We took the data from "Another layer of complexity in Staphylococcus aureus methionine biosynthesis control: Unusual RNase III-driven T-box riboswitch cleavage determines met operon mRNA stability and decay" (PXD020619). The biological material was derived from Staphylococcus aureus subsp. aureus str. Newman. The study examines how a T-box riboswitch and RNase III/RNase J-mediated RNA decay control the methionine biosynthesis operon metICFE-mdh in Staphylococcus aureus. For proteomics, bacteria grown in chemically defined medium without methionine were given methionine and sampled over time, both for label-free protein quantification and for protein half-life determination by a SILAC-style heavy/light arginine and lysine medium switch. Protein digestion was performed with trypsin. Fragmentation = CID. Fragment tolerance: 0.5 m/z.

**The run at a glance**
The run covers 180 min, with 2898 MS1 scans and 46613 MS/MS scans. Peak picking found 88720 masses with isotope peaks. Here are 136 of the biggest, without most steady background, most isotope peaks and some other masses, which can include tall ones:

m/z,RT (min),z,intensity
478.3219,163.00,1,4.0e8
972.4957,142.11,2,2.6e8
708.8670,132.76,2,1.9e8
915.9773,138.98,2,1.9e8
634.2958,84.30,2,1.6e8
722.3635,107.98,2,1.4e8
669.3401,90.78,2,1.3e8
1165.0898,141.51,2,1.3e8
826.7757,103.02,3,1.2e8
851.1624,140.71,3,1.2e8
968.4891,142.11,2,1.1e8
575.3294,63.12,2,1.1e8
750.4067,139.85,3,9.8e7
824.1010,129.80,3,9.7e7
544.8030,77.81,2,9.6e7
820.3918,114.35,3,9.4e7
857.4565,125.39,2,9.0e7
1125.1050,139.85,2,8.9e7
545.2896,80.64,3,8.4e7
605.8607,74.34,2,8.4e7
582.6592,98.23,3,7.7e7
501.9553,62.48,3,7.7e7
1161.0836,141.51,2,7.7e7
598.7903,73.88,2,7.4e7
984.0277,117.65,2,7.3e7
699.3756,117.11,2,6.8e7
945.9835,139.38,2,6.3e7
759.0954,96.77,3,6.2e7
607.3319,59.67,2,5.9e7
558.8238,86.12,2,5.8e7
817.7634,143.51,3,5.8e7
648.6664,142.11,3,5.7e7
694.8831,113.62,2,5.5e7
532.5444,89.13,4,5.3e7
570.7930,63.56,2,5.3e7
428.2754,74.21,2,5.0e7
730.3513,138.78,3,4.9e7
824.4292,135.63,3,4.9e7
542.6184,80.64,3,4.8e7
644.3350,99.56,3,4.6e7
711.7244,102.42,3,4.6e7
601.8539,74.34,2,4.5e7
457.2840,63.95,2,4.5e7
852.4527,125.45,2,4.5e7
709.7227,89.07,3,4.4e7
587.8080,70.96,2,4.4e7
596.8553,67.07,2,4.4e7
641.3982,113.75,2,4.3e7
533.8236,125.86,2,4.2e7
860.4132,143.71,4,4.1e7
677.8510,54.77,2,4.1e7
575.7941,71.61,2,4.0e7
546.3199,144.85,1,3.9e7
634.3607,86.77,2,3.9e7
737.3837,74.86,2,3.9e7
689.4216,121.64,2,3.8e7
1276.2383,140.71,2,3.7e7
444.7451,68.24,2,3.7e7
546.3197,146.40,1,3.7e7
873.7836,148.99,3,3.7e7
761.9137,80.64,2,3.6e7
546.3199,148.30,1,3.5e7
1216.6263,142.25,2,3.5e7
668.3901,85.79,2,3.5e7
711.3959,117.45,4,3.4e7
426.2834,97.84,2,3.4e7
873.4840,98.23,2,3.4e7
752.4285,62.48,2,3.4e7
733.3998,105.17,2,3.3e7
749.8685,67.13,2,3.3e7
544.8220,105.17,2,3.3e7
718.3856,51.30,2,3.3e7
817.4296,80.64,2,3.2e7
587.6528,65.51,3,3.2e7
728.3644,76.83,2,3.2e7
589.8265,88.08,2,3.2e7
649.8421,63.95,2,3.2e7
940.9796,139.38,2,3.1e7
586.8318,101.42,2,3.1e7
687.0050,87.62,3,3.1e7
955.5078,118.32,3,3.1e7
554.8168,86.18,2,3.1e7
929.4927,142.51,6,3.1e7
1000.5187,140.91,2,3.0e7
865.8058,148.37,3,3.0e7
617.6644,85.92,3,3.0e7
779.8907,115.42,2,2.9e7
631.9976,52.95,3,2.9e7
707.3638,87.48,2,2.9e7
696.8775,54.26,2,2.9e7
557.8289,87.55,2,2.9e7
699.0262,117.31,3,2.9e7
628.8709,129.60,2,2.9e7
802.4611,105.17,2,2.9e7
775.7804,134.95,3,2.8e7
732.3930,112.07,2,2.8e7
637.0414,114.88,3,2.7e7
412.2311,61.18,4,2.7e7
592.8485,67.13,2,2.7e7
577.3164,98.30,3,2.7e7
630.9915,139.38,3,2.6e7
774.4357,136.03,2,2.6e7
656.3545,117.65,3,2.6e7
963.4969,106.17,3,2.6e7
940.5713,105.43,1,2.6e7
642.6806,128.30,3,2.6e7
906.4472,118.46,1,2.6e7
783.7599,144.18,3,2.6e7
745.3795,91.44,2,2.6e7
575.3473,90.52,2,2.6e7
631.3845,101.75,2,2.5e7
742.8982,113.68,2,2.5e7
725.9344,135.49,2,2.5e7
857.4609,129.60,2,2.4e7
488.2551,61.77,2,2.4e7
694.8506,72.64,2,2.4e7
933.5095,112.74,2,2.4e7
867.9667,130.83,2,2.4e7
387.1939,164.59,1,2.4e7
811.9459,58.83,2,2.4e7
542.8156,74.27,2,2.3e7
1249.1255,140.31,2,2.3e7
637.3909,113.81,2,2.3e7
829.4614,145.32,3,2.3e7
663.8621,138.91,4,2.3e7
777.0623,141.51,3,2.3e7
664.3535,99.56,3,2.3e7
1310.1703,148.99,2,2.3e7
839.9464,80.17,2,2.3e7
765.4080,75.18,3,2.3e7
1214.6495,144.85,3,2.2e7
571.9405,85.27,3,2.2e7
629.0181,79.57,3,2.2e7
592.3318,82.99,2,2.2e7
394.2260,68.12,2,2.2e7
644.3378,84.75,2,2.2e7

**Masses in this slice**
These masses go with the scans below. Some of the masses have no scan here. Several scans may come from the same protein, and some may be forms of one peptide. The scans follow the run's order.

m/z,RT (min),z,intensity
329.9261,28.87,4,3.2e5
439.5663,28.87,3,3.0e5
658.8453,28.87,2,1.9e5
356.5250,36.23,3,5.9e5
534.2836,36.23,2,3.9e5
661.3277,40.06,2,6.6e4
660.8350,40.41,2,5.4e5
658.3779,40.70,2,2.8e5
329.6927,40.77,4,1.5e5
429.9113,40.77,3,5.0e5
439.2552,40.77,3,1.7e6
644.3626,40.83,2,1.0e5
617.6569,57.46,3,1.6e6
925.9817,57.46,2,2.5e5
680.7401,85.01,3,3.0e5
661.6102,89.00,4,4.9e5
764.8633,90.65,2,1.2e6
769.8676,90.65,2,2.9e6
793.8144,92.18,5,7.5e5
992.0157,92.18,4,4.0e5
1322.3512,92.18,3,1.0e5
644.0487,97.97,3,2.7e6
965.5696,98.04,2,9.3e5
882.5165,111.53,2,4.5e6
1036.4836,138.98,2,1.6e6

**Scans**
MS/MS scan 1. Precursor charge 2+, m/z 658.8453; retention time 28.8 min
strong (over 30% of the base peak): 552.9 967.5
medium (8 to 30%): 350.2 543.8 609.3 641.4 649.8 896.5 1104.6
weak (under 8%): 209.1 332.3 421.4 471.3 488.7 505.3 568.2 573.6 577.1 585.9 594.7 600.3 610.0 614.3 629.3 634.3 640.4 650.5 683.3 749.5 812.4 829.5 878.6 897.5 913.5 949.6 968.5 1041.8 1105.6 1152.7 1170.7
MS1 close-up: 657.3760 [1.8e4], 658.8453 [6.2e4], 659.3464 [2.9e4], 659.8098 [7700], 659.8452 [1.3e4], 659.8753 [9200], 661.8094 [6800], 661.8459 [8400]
Ions assigned: 505.3 -> y(4) | 634.3 -> y(5) +E | 749.5 -> y(6) +D | 896.5 -> y(7) +F | 967.5 -> y(8) +A | 1104.6 -> y(9) +H | 552.9 -> y(9)^2+ | 609.3 -> y(10)^2+ +I | 350.2 -> b(3) +VIH | 421.4 -> b(4) +A | 568.2 -> b(5) +F | 683.3 -> b(6) +D | 812.4 -> b(7) +E | 913.5 -> b(8) +T | 1041.8 -> b(9) +K | 1170.7 -> b(10) +E | 878.6 -> y(7)-H2O | 949.6 -> y(8)-H2O | 543.8 -> y(9)-H2O^2+ | 332.3 -> b(3)-H2O | 1152.7 -> b(10)-H2O | 649.8 -> prec-H2O^2+ | 897.5 -> y(7) isotope | 968.5 -> y(8) isotope | 1105.6 -> y(9) isotope
Call: VIHAFDETKEK (99%)

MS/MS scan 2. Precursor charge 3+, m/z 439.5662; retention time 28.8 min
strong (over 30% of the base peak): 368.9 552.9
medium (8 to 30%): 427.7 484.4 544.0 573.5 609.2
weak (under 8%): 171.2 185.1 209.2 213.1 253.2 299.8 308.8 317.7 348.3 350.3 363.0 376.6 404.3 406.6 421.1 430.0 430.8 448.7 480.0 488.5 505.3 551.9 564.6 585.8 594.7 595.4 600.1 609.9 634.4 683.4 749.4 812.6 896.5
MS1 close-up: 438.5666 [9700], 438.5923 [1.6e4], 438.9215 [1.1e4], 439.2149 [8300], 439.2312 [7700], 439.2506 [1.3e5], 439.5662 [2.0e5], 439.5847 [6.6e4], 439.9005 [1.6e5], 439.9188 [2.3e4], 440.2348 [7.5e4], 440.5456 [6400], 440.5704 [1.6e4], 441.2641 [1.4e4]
The same neutral mass as scan 1, in a different charge state and at about the same time. Recurring here: that scan's b(6), b(7), y(4), y(5), y(6), y(7), y(9)^2+ and y(10)^2+.
Ions assigned: 505.3 -> y(4) | 253.2 -> y(4)^2+ | 634.4 -> y(5) +E | 749.4 -> y(6) +D | 896.5 -> y(7) +F | 484.4 -> y(8)^2+ +A | 552.9 -> y(9)^2+ +H | 368.9 -> y(9)^3+ | 609.2 -> y(10)^2+ +I | 213.1 -> b(2) +VI | 350.3 -> b(3) +H | 421.1 -> b(4) +A | 683.4 -> b(6) +FD | 812.6 -> b(7) +E | 585.8 -> b(10)^2+ +TKE | 308.8 -> y(5)-H2O^2+ | 544.0 -> y(9)-H2O^2+ | 185.1 -> a(2)
Call: VIHAFDETKEK (99%)

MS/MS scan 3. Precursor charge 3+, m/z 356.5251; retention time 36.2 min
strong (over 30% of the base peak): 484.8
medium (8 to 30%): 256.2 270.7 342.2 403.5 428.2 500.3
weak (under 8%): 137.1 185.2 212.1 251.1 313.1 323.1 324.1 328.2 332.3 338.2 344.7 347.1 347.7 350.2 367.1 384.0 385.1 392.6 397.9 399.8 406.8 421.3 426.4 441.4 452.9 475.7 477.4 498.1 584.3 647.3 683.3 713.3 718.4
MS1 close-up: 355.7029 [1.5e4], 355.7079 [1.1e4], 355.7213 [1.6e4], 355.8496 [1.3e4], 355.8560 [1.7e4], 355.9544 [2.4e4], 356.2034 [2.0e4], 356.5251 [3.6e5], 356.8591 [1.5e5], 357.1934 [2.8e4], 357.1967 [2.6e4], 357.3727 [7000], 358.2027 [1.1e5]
Compared with scan 1, this peptide measures about 249.12 Da lighter. Recurring here: scan 1's b(3), b(4) and b(6). Moved by the same mass: that scan's y(4) to 256.2 (y(2) here), y(5) to 385.1 (y(3) here), y(6) to 500.3 (y(4) here), y(7) to 647.3 (y(5) here), y(8) to 718.4 (y(6) here).
Ions assigned: 256.2 -> y(2) +TK(+8.01) | 385.1 -> y(3) +E | 500.3 -> y(4) +D | 647.3 -> y(5) +F | 718.4 -> y(6) +A | 428.2 -> y(7)^2+ +H | 484.8 -> y(8)^2+ +I | 350.2 -> b(3) +VIH | 421.3 -> b(4) +A | 683.3 -> b(6) +FD | 342.2 -> b(6)^2+ | 406.8 -> b(7)^2+ +E | 185.2 -> a(2)
Call: VIHAFDETK(+8.01) (99%)

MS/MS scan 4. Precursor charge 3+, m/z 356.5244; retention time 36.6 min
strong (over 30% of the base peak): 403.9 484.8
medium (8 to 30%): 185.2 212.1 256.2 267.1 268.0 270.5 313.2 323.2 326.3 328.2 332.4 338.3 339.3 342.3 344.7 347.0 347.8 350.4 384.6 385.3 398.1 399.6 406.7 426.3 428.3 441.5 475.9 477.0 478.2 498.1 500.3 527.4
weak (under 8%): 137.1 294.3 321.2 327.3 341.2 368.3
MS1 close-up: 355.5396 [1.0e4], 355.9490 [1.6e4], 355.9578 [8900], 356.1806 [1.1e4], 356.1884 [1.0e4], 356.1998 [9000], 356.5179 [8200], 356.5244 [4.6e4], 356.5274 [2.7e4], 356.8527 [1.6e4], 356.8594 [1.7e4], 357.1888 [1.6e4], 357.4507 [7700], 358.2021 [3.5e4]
The same precursor as scan 3 and at about the same time. The peaks in common include scan 3's b(3), b(6)^2+, b(7)^2+, y(2), y(3), y(4), y(7)^2+ and y(8)^2+.
Ions assigned: 256.2 -> y(2) +TK(+8.01) | 385.3 -> y(3) +E | 500.3 -> y(4) +D | 428.3 -> y(7)^2+ +HAF | 484.8 -> y(8)^2+ +I | 350.4 -> b(3) +VIH | 342.3 -> b(6)^2+ +AFD | 406.7 -> b(7)^2+ +E | 137.1 -> y(1)-H2O | 368.3 -> y(3)-NH3 | 185.2 -> a(2)
Call: VIHAFDETK(+8.01) (99%)

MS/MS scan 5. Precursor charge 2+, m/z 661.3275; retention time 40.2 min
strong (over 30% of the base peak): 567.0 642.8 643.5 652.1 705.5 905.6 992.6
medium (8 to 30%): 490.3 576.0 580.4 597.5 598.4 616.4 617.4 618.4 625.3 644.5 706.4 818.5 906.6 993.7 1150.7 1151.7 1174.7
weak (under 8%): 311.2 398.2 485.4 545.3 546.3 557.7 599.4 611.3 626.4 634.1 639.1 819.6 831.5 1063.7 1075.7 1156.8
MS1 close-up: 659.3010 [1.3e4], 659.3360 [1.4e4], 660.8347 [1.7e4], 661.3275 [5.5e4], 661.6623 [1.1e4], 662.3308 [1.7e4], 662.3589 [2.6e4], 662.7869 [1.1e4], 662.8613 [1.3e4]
Ions assigned: 490.3 -> y(4) | 618.4 -> y(5) +Q | 705.5 -> y(6) +S | 818.5 -> y(7) +L | 905.6 -> y(8) +S | 992.6 -> y(9) +S | 1063.7 -> y(10) +A | 1150.7 -> y(11) +S | 576.0 -> y(11)^2+ | 611.3 -> y(12)^2+ +A | 616.4 -> b(7) | 831.5 -> b(9) +SQ | 1075.7 -> b(11) +DE | 1174.7 -> b(12) +V | 567.0 -> y(11)-H2O^2+ | 311.2 -> b(4)-H2O | 398.2 -> b(5)-H2O | 485.4 -> b(6)-H2O | 652.1 -> prec-H2O^2+ | 617.4 -> b(7) isotope | 706.4 -> y(6) isotope | 819.6 -> y(7) isotope | 906.6 -> y(8) isotope | 993.7 -> y(9) isotope | 1151.7 -> y(11) isotope
Call: VASASSLSQDEVK picked at isotope +1 (90%)

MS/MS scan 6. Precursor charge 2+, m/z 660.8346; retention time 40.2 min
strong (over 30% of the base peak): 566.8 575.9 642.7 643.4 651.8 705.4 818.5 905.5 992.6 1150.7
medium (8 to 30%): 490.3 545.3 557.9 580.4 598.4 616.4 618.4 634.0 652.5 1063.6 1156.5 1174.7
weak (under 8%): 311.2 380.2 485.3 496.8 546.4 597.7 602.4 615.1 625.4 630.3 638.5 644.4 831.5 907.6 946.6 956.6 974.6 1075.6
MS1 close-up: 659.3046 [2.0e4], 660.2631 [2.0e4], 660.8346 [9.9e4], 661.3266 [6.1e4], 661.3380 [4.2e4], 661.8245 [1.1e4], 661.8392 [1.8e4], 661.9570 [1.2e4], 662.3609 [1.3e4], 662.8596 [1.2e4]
Ions assigned: 490.3 -> y(4) | 618.4 -> y(5) +Q | 705.4 -> y(6) +S | 818.5 -> y(7) +L | 905.5 -> y(8) +S | 992.6 -> y(9) +S | 496.8 -> y(9)^2+ | 1063.6 -> y(10) +A | 1150.7 -> y(11) +S | 575.9 -> y(11)^2+ | 616.4 -> b(7) | 831.5 -> b(9) +SQ | 946.6 -> b(10) +D | 1075.6 -> b(11) +E | 1174.7 -> b(12) +V | 974.6 -> y(9)-H2O | 602.4 -> y(12)-H2O^2+ | 311.2 -> b(4)-H2O | 485.3 -> b(6)-H2O | 598.4 -> b(7)-H2O | 1156.5 -> b(12)-H2O | 651.8 -> prec-H2O^2+
Call: VASASSLSQDEVK (99%)

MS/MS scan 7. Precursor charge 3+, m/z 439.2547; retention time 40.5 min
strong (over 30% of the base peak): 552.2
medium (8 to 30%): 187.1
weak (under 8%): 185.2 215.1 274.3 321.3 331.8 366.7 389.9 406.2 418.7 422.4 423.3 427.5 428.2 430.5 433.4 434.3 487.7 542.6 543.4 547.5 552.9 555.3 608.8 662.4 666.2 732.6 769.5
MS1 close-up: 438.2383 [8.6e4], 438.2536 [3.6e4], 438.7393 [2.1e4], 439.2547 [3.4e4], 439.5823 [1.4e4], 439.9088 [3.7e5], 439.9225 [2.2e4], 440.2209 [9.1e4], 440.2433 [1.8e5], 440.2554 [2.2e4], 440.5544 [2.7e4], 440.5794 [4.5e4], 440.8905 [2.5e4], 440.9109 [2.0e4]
Ions assigned: 662.4 -> y(5) | 555.3 -> b(4)
Call: R(+10.01)MEQVDLIK(+8.01)R(+10.01) (90%)

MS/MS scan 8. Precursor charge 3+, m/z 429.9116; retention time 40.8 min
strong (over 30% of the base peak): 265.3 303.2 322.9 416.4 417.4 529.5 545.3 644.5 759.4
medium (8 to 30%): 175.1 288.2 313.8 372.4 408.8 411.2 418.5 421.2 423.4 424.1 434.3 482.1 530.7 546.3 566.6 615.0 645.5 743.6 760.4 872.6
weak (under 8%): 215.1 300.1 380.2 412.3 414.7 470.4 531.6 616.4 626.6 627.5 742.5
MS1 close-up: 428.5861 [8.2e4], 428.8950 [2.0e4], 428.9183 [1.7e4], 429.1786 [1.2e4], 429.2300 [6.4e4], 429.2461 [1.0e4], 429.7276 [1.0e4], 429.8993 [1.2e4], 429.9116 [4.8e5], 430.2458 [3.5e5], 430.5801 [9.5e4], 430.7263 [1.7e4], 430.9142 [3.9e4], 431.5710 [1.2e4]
Ions assigned: 175.1 -> y(1) +R | 303.2 -> y(2) +K | 416.4 -> y(3) +I | 529.5 -> y(4) +L | 265.3 -> y(4)^2+ | 644.5 -> y(5) +D | 743.6 -> y(6) +V | 372.4 -> y(6)^2+ | 566.6 -> y(9)^2+ +MEQ | 288.2 -> b(2) +RM | 545.3 -> b(4) +EQ | 759.4 -> b(6) +VD | 380.2 -> b(6)^2+ | 872.6 -> b(7) +L | 742.5 -> b(6)-NH3 | 616.4 -> a(5) | 313.8 -> b(5)-H2O^2+ or y(5)-H2O^2+ | 322.9 -> b(5)^2+ or y(5)^2+ | 424.1 -> prec-H2O^3+ | 546.3 -> b(4) isotope | 645.5 -> y(5) isotope | 760.4 -> b(6) isotope
Call: RMEQVDLIKR (99%)

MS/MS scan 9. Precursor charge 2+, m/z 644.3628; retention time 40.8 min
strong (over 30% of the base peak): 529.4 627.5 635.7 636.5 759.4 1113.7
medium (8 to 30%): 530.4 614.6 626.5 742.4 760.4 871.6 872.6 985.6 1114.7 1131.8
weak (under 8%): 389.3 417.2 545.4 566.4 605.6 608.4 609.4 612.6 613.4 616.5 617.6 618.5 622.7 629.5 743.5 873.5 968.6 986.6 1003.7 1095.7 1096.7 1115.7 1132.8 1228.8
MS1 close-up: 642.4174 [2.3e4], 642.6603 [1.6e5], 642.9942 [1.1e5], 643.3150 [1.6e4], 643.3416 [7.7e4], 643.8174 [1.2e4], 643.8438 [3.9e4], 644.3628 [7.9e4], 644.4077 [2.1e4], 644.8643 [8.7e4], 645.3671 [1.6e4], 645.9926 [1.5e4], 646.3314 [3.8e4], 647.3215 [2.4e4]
The same neutral mass as scan 8, in a different charge state and at about the same time. The peaks in common include scan 8's b(4), b(6), b(7), y(4) and y(9)^2+.
Ions assigned: 529.4 -> y(4) | 871.6 -> y(7) +QVD | 1131.8 -> y(9) +ME | 566.4 -> y(9)^2+ | 417.2 -> b(3) +RME | 545.4 -> b(4) +Q | 759.4 -> b(6) +VD | 872.6 -> b(7) +L | 985.6 -> b(8) +I | 1113.7 -> b(9) +K | 742.4 -> b(6)-NH3 | 968.6 -> b(8)-NH3 | 1095.7 -> b(9)-H2O | 1096.7 -> b(9)-NH3 | 389.3 -> a(3) | 635.7 -> prec-H2O^2+ | 530.4 -> y(4) isotope | 760.4 -> b(6) isotope | 873.5 -> b(7) isotope | 986.6 -> b(8) isotope | 1132.8 -> y(9) isotope
Call: RMEQVDLIKR (99%)

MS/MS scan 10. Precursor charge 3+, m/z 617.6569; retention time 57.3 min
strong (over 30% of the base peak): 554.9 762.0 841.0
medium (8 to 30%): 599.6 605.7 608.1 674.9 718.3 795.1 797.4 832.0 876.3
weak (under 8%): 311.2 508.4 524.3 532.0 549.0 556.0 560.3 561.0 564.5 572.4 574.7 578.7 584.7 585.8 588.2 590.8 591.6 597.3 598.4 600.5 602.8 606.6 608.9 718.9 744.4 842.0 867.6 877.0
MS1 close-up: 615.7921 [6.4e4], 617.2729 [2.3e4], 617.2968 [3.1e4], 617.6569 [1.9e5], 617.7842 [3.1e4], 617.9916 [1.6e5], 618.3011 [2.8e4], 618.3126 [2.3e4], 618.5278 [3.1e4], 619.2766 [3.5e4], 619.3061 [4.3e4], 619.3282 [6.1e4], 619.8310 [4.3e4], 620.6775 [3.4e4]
Ions assigned: 674.9 -> y(11)^2+ | 718.3 -> y(12)^2+ +S | 762.0 -> y(13)^2+ +S | 797.4 -> y(14)^2+ +A | 841.0 -> y(15)^2+ +S | 876.3 -> y(16)^2+ +A | 524.3 -> y(4)-NH3 | 832.0 -> y(15)-H2O^2+ | 311.2 -> b(4)-H2O
Call: VASASSLSQDEVK(+8.01)ELNR(+10.01) (90%)

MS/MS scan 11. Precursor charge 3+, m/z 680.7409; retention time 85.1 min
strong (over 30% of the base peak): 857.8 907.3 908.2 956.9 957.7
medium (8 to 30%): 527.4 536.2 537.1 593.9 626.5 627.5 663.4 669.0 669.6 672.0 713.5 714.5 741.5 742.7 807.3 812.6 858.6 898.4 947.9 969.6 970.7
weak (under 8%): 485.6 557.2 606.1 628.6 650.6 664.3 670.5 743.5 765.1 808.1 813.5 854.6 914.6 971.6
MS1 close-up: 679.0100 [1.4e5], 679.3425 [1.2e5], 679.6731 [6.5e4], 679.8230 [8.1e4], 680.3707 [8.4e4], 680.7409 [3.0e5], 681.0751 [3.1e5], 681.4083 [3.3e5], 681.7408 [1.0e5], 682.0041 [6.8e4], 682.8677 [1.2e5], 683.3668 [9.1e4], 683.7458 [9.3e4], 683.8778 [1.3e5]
Ions assigned: 626.5 -> y(5) | 713.5 -> y(6) +S | 812.6 -> y(7) +V | 970.7 -> y(9) +GT | 593.9 -> y(11)^2+ +DT | 650.6 -> y(12)^2+ +L | 742.7 -> y(14)^2+ +LA | 807.3 -> y(15)^2+ +E | 857.8 -> y(16)^2+ +T | 907.3 -> y(17)^2+ +V | 956.9 -> y(18)^2+ +V | 741.5 -> b(7) | 854.6 -> b(8) +L | 969.6 -> b(9) +D | 536.2 -> b(10)^2+ or y(10)^2+ | 627.5 -> y(5) isotope | 714.5 -> y(6) isotope | 813.5 -> y(7) isotope | 971.6 -> y(9) isotope
Call: KVVTELALDTGTVSPLLKR (99%)

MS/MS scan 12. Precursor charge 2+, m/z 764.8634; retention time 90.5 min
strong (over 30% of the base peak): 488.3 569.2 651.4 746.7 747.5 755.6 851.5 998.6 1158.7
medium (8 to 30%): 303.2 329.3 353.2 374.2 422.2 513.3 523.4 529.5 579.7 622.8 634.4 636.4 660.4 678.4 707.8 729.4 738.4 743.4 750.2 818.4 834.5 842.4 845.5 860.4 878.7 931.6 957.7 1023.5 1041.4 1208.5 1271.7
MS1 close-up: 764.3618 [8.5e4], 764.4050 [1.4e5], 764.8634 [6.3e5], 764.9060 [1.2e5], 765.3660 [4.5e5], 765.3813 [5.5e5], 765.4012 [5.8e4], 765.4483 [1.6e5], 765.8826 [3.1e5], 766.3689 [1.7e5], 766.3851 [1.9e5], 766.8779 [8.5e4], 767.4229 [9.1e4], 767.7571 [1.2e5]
Ions assigned: 303.2 -> y(2) +QR | 374.2 -> y(3) +A | 488.3 -> y(4) +N | 651.4 -> y(5) +Y | 851.5 -> y(7) +SL | 998.6 -> y(8) +F | 1158.7 -> y(9) +C(+57.02) | 579.7 -> y(9)^2+ | 1271.7 -> y(10) +L | 636.4 -> y(10)^2+ | 678.4 -> b(5) | 1041.4 -> b(8) +SLY | 634.4 -> y(5)-NH3 | 834.5 -> y(7)-NH3 | 353.2 -> b(3)-H2O | 513.3 -> b(4)-H2O | 660.4 -> b(5)-H2O | 860.4 -> b(7)-H2O | 1023.5 -> b(8)-H2O | 1208.5 -> b(10)-H2O | 747.5 -> y(6)-NH3 or b(6)-H2O | 755.6 -> prec-H2O^2+
Call: EQLC(+57.02)FSLYNAQR (99%)

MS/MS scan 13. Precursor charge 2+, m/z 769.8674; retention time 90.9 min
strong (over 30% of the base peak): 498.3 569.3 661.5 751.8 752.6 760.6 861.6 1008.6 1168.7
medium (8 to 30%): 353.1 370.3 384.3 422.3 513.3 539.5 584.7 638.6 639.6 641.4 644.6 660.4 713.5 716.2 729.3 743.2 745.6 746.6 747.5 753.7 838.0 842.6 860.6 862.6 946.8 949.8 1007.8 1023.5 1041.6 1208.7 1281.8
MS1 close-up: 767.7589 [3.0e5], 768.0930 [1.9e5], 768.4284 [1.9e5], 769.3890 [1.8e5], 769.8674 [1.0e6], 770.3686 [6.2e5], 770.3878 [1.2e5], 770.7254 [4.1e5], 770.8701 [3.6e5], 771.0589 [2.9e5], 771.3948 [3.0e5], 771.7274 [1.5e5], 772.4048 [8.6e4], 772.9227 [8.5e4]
Compared with scan 12, this peptide measures about 10.01 Da heavier. Shared peaks include that scan's b(8). Moved by the same mass: scan 12's y(3) to 384.3, y(4) to 498.3, y(5) to 661.5, y(7) to 861.6, y(8) to 1008.6.
Ions assigned: 384.3 -> y(3) +AQR(+10.01) | 498.3 -> y(4) +N | 661.5 -> y(5) +Y | 861.6 -> y(7) +SL | 1008.6 -> y(8) +F | 1168.7 -> y(9) +C(+57.02) | 1281.8 -> y(10) +L | 641.4 -> y(10)^2+ | 1041.6 -> b(8) | 422.3 -> y(7)-H2O^2+ | 513.3 -> b(4)-H2O | 660.4 -> b(5)-H2O | 1023.5 -> b(8)-H2O | 1208.7 -> b(10)-H2O | 760.6 -> prec-H2O^2+ | 862.6 -> y(7) isotope
Call: EQLC(+57.02)FSLYNAQR(+10.01) (99%)

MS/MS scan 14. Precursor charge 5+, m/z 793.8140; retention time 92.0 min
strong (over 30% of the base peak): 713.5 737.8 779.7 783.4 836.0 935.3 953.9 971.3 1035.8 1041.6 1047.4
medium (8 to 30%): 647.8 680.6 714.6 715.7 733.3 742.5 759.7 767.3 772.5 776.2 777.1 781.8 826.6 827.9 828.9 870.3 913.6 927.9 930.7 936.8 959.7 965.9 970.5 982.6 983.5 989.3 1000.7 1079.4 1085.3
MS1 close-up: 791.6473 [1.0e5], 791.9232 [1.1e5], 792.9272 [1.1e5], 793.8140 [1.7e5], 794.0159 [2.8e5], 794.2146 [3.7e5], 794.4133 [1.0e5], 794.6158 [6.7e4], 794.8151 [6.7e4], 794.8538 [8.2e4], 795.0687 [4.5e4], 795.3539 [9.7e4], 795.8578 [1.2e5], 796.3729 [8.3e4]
Ions assigned: 713.5 -> y(6) | 826.6 -> y(7) +L | 913.6 -> y(8) +S | 1047.4 -> b(29)^3+ | 714.6 -> y(6) isotope
Call: EVFIHLTDK(+8.01)SETIR(+10.01)PELSNASDK(+8.01)VASASSLSQDEVK(+8.01) (75%) / anything else (25%)

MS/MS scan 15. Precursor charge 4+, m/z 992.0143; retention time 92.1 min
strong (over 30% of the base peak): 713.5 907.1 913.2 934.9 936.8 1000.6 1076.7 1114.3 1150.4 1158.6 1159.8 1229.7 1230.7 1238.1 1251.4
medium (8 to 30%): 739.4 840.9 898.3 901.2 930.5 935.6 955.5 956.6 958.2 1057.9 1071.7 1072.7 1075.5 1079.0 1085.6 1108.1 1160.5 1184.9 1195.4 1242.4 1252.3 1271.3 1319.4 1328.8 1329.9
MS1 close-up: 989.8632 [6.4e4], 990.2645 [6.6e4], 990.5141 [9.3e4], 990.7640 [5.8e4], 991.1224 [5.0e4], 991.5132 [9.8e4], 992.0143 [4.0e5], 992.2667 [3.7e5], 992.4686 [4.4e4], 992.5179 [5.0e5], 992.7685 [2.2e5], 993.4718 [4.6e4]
Ions assigned: 713.5 -> y(6) | 1000.6 -> y(9) +SSL | 1071.7 -> y(10) +A | 1158.6 -> y(11) +S | 1229.7 -> y(12) +A | 1328.8 -> y(13) +V | 1076.7 -> y(30)^3+ | 739.4 -> b(6) | 955.5 -> b(8) +TD | 1057.9 -> b(18)^2+ | 1150.4 -> b(20)^2+ +NA | 1251.4 -> b(22)^2+ +SD | 1319.4 -> b(23)^2+ +K(+8.01) | 936.8 -> b(25)^3+ +VA | 1195.4 -> b(33)^3+ | 1238.1 -> b(34)^3+ +E | 1184.9 -> b(21)-H2O^2+ | 1242.4 -> b(22)-H2O^2+ | 913.2 -> b(24)^3+ or y(8) | 1114.3 -> y(31)^3+ or b(31)^3+ | 956.6 -> b(8) isotope | 1230.7 -> y(12) isotope
Call: EVFIHLTDK(+8.01)SETIR(+10.01)PELSNASDK(+8.01)VASASSLSQDEVK(+8.01) (99%)

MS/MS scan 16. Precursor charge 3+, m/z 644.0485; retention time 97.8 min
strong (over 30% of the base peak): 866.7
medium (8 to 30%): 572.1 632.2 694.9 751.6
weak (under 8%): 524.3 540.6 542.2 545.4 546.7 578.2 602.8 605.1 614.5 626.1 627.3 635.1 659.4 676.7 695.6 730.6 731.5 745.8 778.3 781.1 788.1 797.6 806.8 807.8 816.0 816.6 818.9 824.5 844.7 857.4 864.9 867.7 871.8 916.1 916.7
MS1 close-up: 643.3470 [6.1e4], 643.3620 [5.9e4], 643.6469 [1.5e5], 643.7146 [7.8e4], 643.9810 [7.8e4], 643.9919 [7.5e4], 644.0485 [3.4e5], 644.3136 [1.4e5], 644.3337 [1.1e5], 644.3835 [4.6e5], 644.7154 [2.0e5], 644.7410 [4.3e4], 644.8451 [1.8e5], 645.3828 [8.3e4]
Ions assigned: 545.4 -> y(10)^2+ | 602.8 -> y(11)^2+ +D | 659.4 -> y(12)^2+ +L | 694.9 -> y(13)^2+ +A | 751.6 -> y(14)^2+ +L | 816.0 -> y(15)^2+ +E | 866.7 -> y(16)^2+ +T | 572.1 -> y(16)-H2O^3+
Call: VVTELALDTGTVSPLLK(+8.01)R(+10.01) (99%)

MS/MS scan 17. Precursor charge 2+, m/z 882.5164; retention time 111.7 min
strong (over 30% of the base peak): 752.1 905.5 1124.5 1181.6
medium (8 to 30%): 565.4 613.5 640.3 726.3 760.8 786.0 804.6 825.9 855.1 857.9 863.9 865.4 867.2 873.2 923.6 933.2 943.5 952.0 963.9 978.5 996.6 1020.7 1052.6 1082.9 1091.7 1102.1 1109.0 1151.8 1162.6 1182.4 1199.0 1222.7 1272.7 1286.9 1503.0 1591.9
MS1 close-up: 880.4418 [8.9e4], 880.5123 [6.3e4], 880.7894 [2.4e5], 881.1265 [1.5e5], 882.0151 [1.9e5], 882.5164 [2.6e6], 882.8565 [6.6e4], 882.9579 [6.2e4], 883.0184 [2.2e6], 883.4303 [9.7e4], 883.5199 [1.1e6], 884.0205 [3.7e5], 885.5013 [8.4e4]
Ions assigned: 565.4 -> y(5) | 923.6 -> y(9) | 1151.8 -> y(11) +LD | 1222.7 -> y(12) +A | 613.5 -> b(6) | 726.3 -> b(7) +L | 804.6 -> y(8)-H2O | 905.5 -> y(9)-H2O | 1181.6 -> b(12)-H2O | 1591.9 -> b(16)-H2O
Call: VVTELALDTGTVSPLLK(+8.01) (80%) / anything else (20%)

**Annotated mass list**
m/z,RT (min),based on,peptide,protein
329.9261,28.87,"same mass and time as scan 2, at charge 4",VIHAFDETKEK,mgrA
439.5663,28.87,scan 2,VIHAFDETKEK,mgrA
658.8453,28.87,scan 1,VIHAFDETKEK,mgrA
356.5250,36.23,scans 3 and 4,VIHAFDETK(+8.01),mgrA
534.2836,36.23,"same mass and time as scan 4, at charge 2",VIHAFDETK(+8.01),mgrA
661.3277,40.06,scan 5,VASASSLSQDEVK picked at isotope +1,mgrA
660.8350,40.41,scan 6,VASASSLSQDEVK,mgrA
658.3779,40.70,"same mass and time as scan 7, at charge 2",R(+10.01)MEQVDLIK(+8.01)R(+10.01),mgrA
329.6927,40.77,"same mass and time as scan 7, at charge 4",R(+10.01)MEQVDLIK(+8.01)R(+10.01),mgrA
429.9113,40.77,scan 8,RMEQVDLIKR,mgrA
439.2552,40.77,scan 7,R(+10.01)MEQVDLIK(+8.01)R(+10.01),mgrA
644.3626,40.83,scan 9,RMEQVDLIKR,mgrA
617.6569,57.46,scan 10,VASASSLSQDEVK(+8.01)ELNR(+10.01),mgrA
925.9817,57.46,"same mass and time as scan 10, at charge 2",VASASSLSQDEVK(+8.01)ELNR(+10.01),mgrA
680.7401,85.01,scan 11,KVVTELALDTGTVSPLLKR,mgrA
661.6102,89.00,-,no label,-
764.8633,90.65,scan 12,EQLC(+57.02)FSLYNAQR,mgrA
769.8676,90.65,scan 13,EQLC(+57.02)FSLYNAQR(+10.01),mgrA
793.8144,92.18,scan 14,EVFIHLTDK(+8.01)SETIR(+10.01)PELSNASDK(+8.01)VASASSLSQDEVK(+8.01) (uncertain),"mgrA, if the peptide is right"
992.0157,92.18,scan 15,EVFIHLTDK(+8.01)SETIR(+10.01)PELSNASDK(+8.01)VASASSLSQDEVK(+8.01),mgrA
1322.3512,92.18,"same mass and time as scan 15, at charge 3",EVFIHLTDK(+8.01)SETIR(+10.01)PELSNASDK(+8.01)VASASSLSQDEVK(+8.01),mgrA
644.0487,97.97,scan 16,VVTELALDTGTVSPLLK(+8.01)R(+10.01),mgrA
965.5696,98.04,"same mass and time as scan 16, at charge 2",VVTELALDTGTVSPLLK(+8.01)R(+10.01),mgrA
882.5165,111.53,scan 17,VVTELALDTGTVSPLLK(+8.01) (uncertain),"mgrA, if the peptide is right"
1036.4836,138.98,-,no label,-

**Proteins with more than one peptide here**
- Scans 1, 2, 3, 4, 5, 6, 7, 8, 9, 10, 11, 12, 13, 15 and 16: 9 peptides of HTH-type transcriptional regulator MgrA (mgrA, P0C1S0). These scans cover residues 9-20, 57-84, 93-132 and 137-147 of its 147 residues. Scans 14 and 17 may belong here too.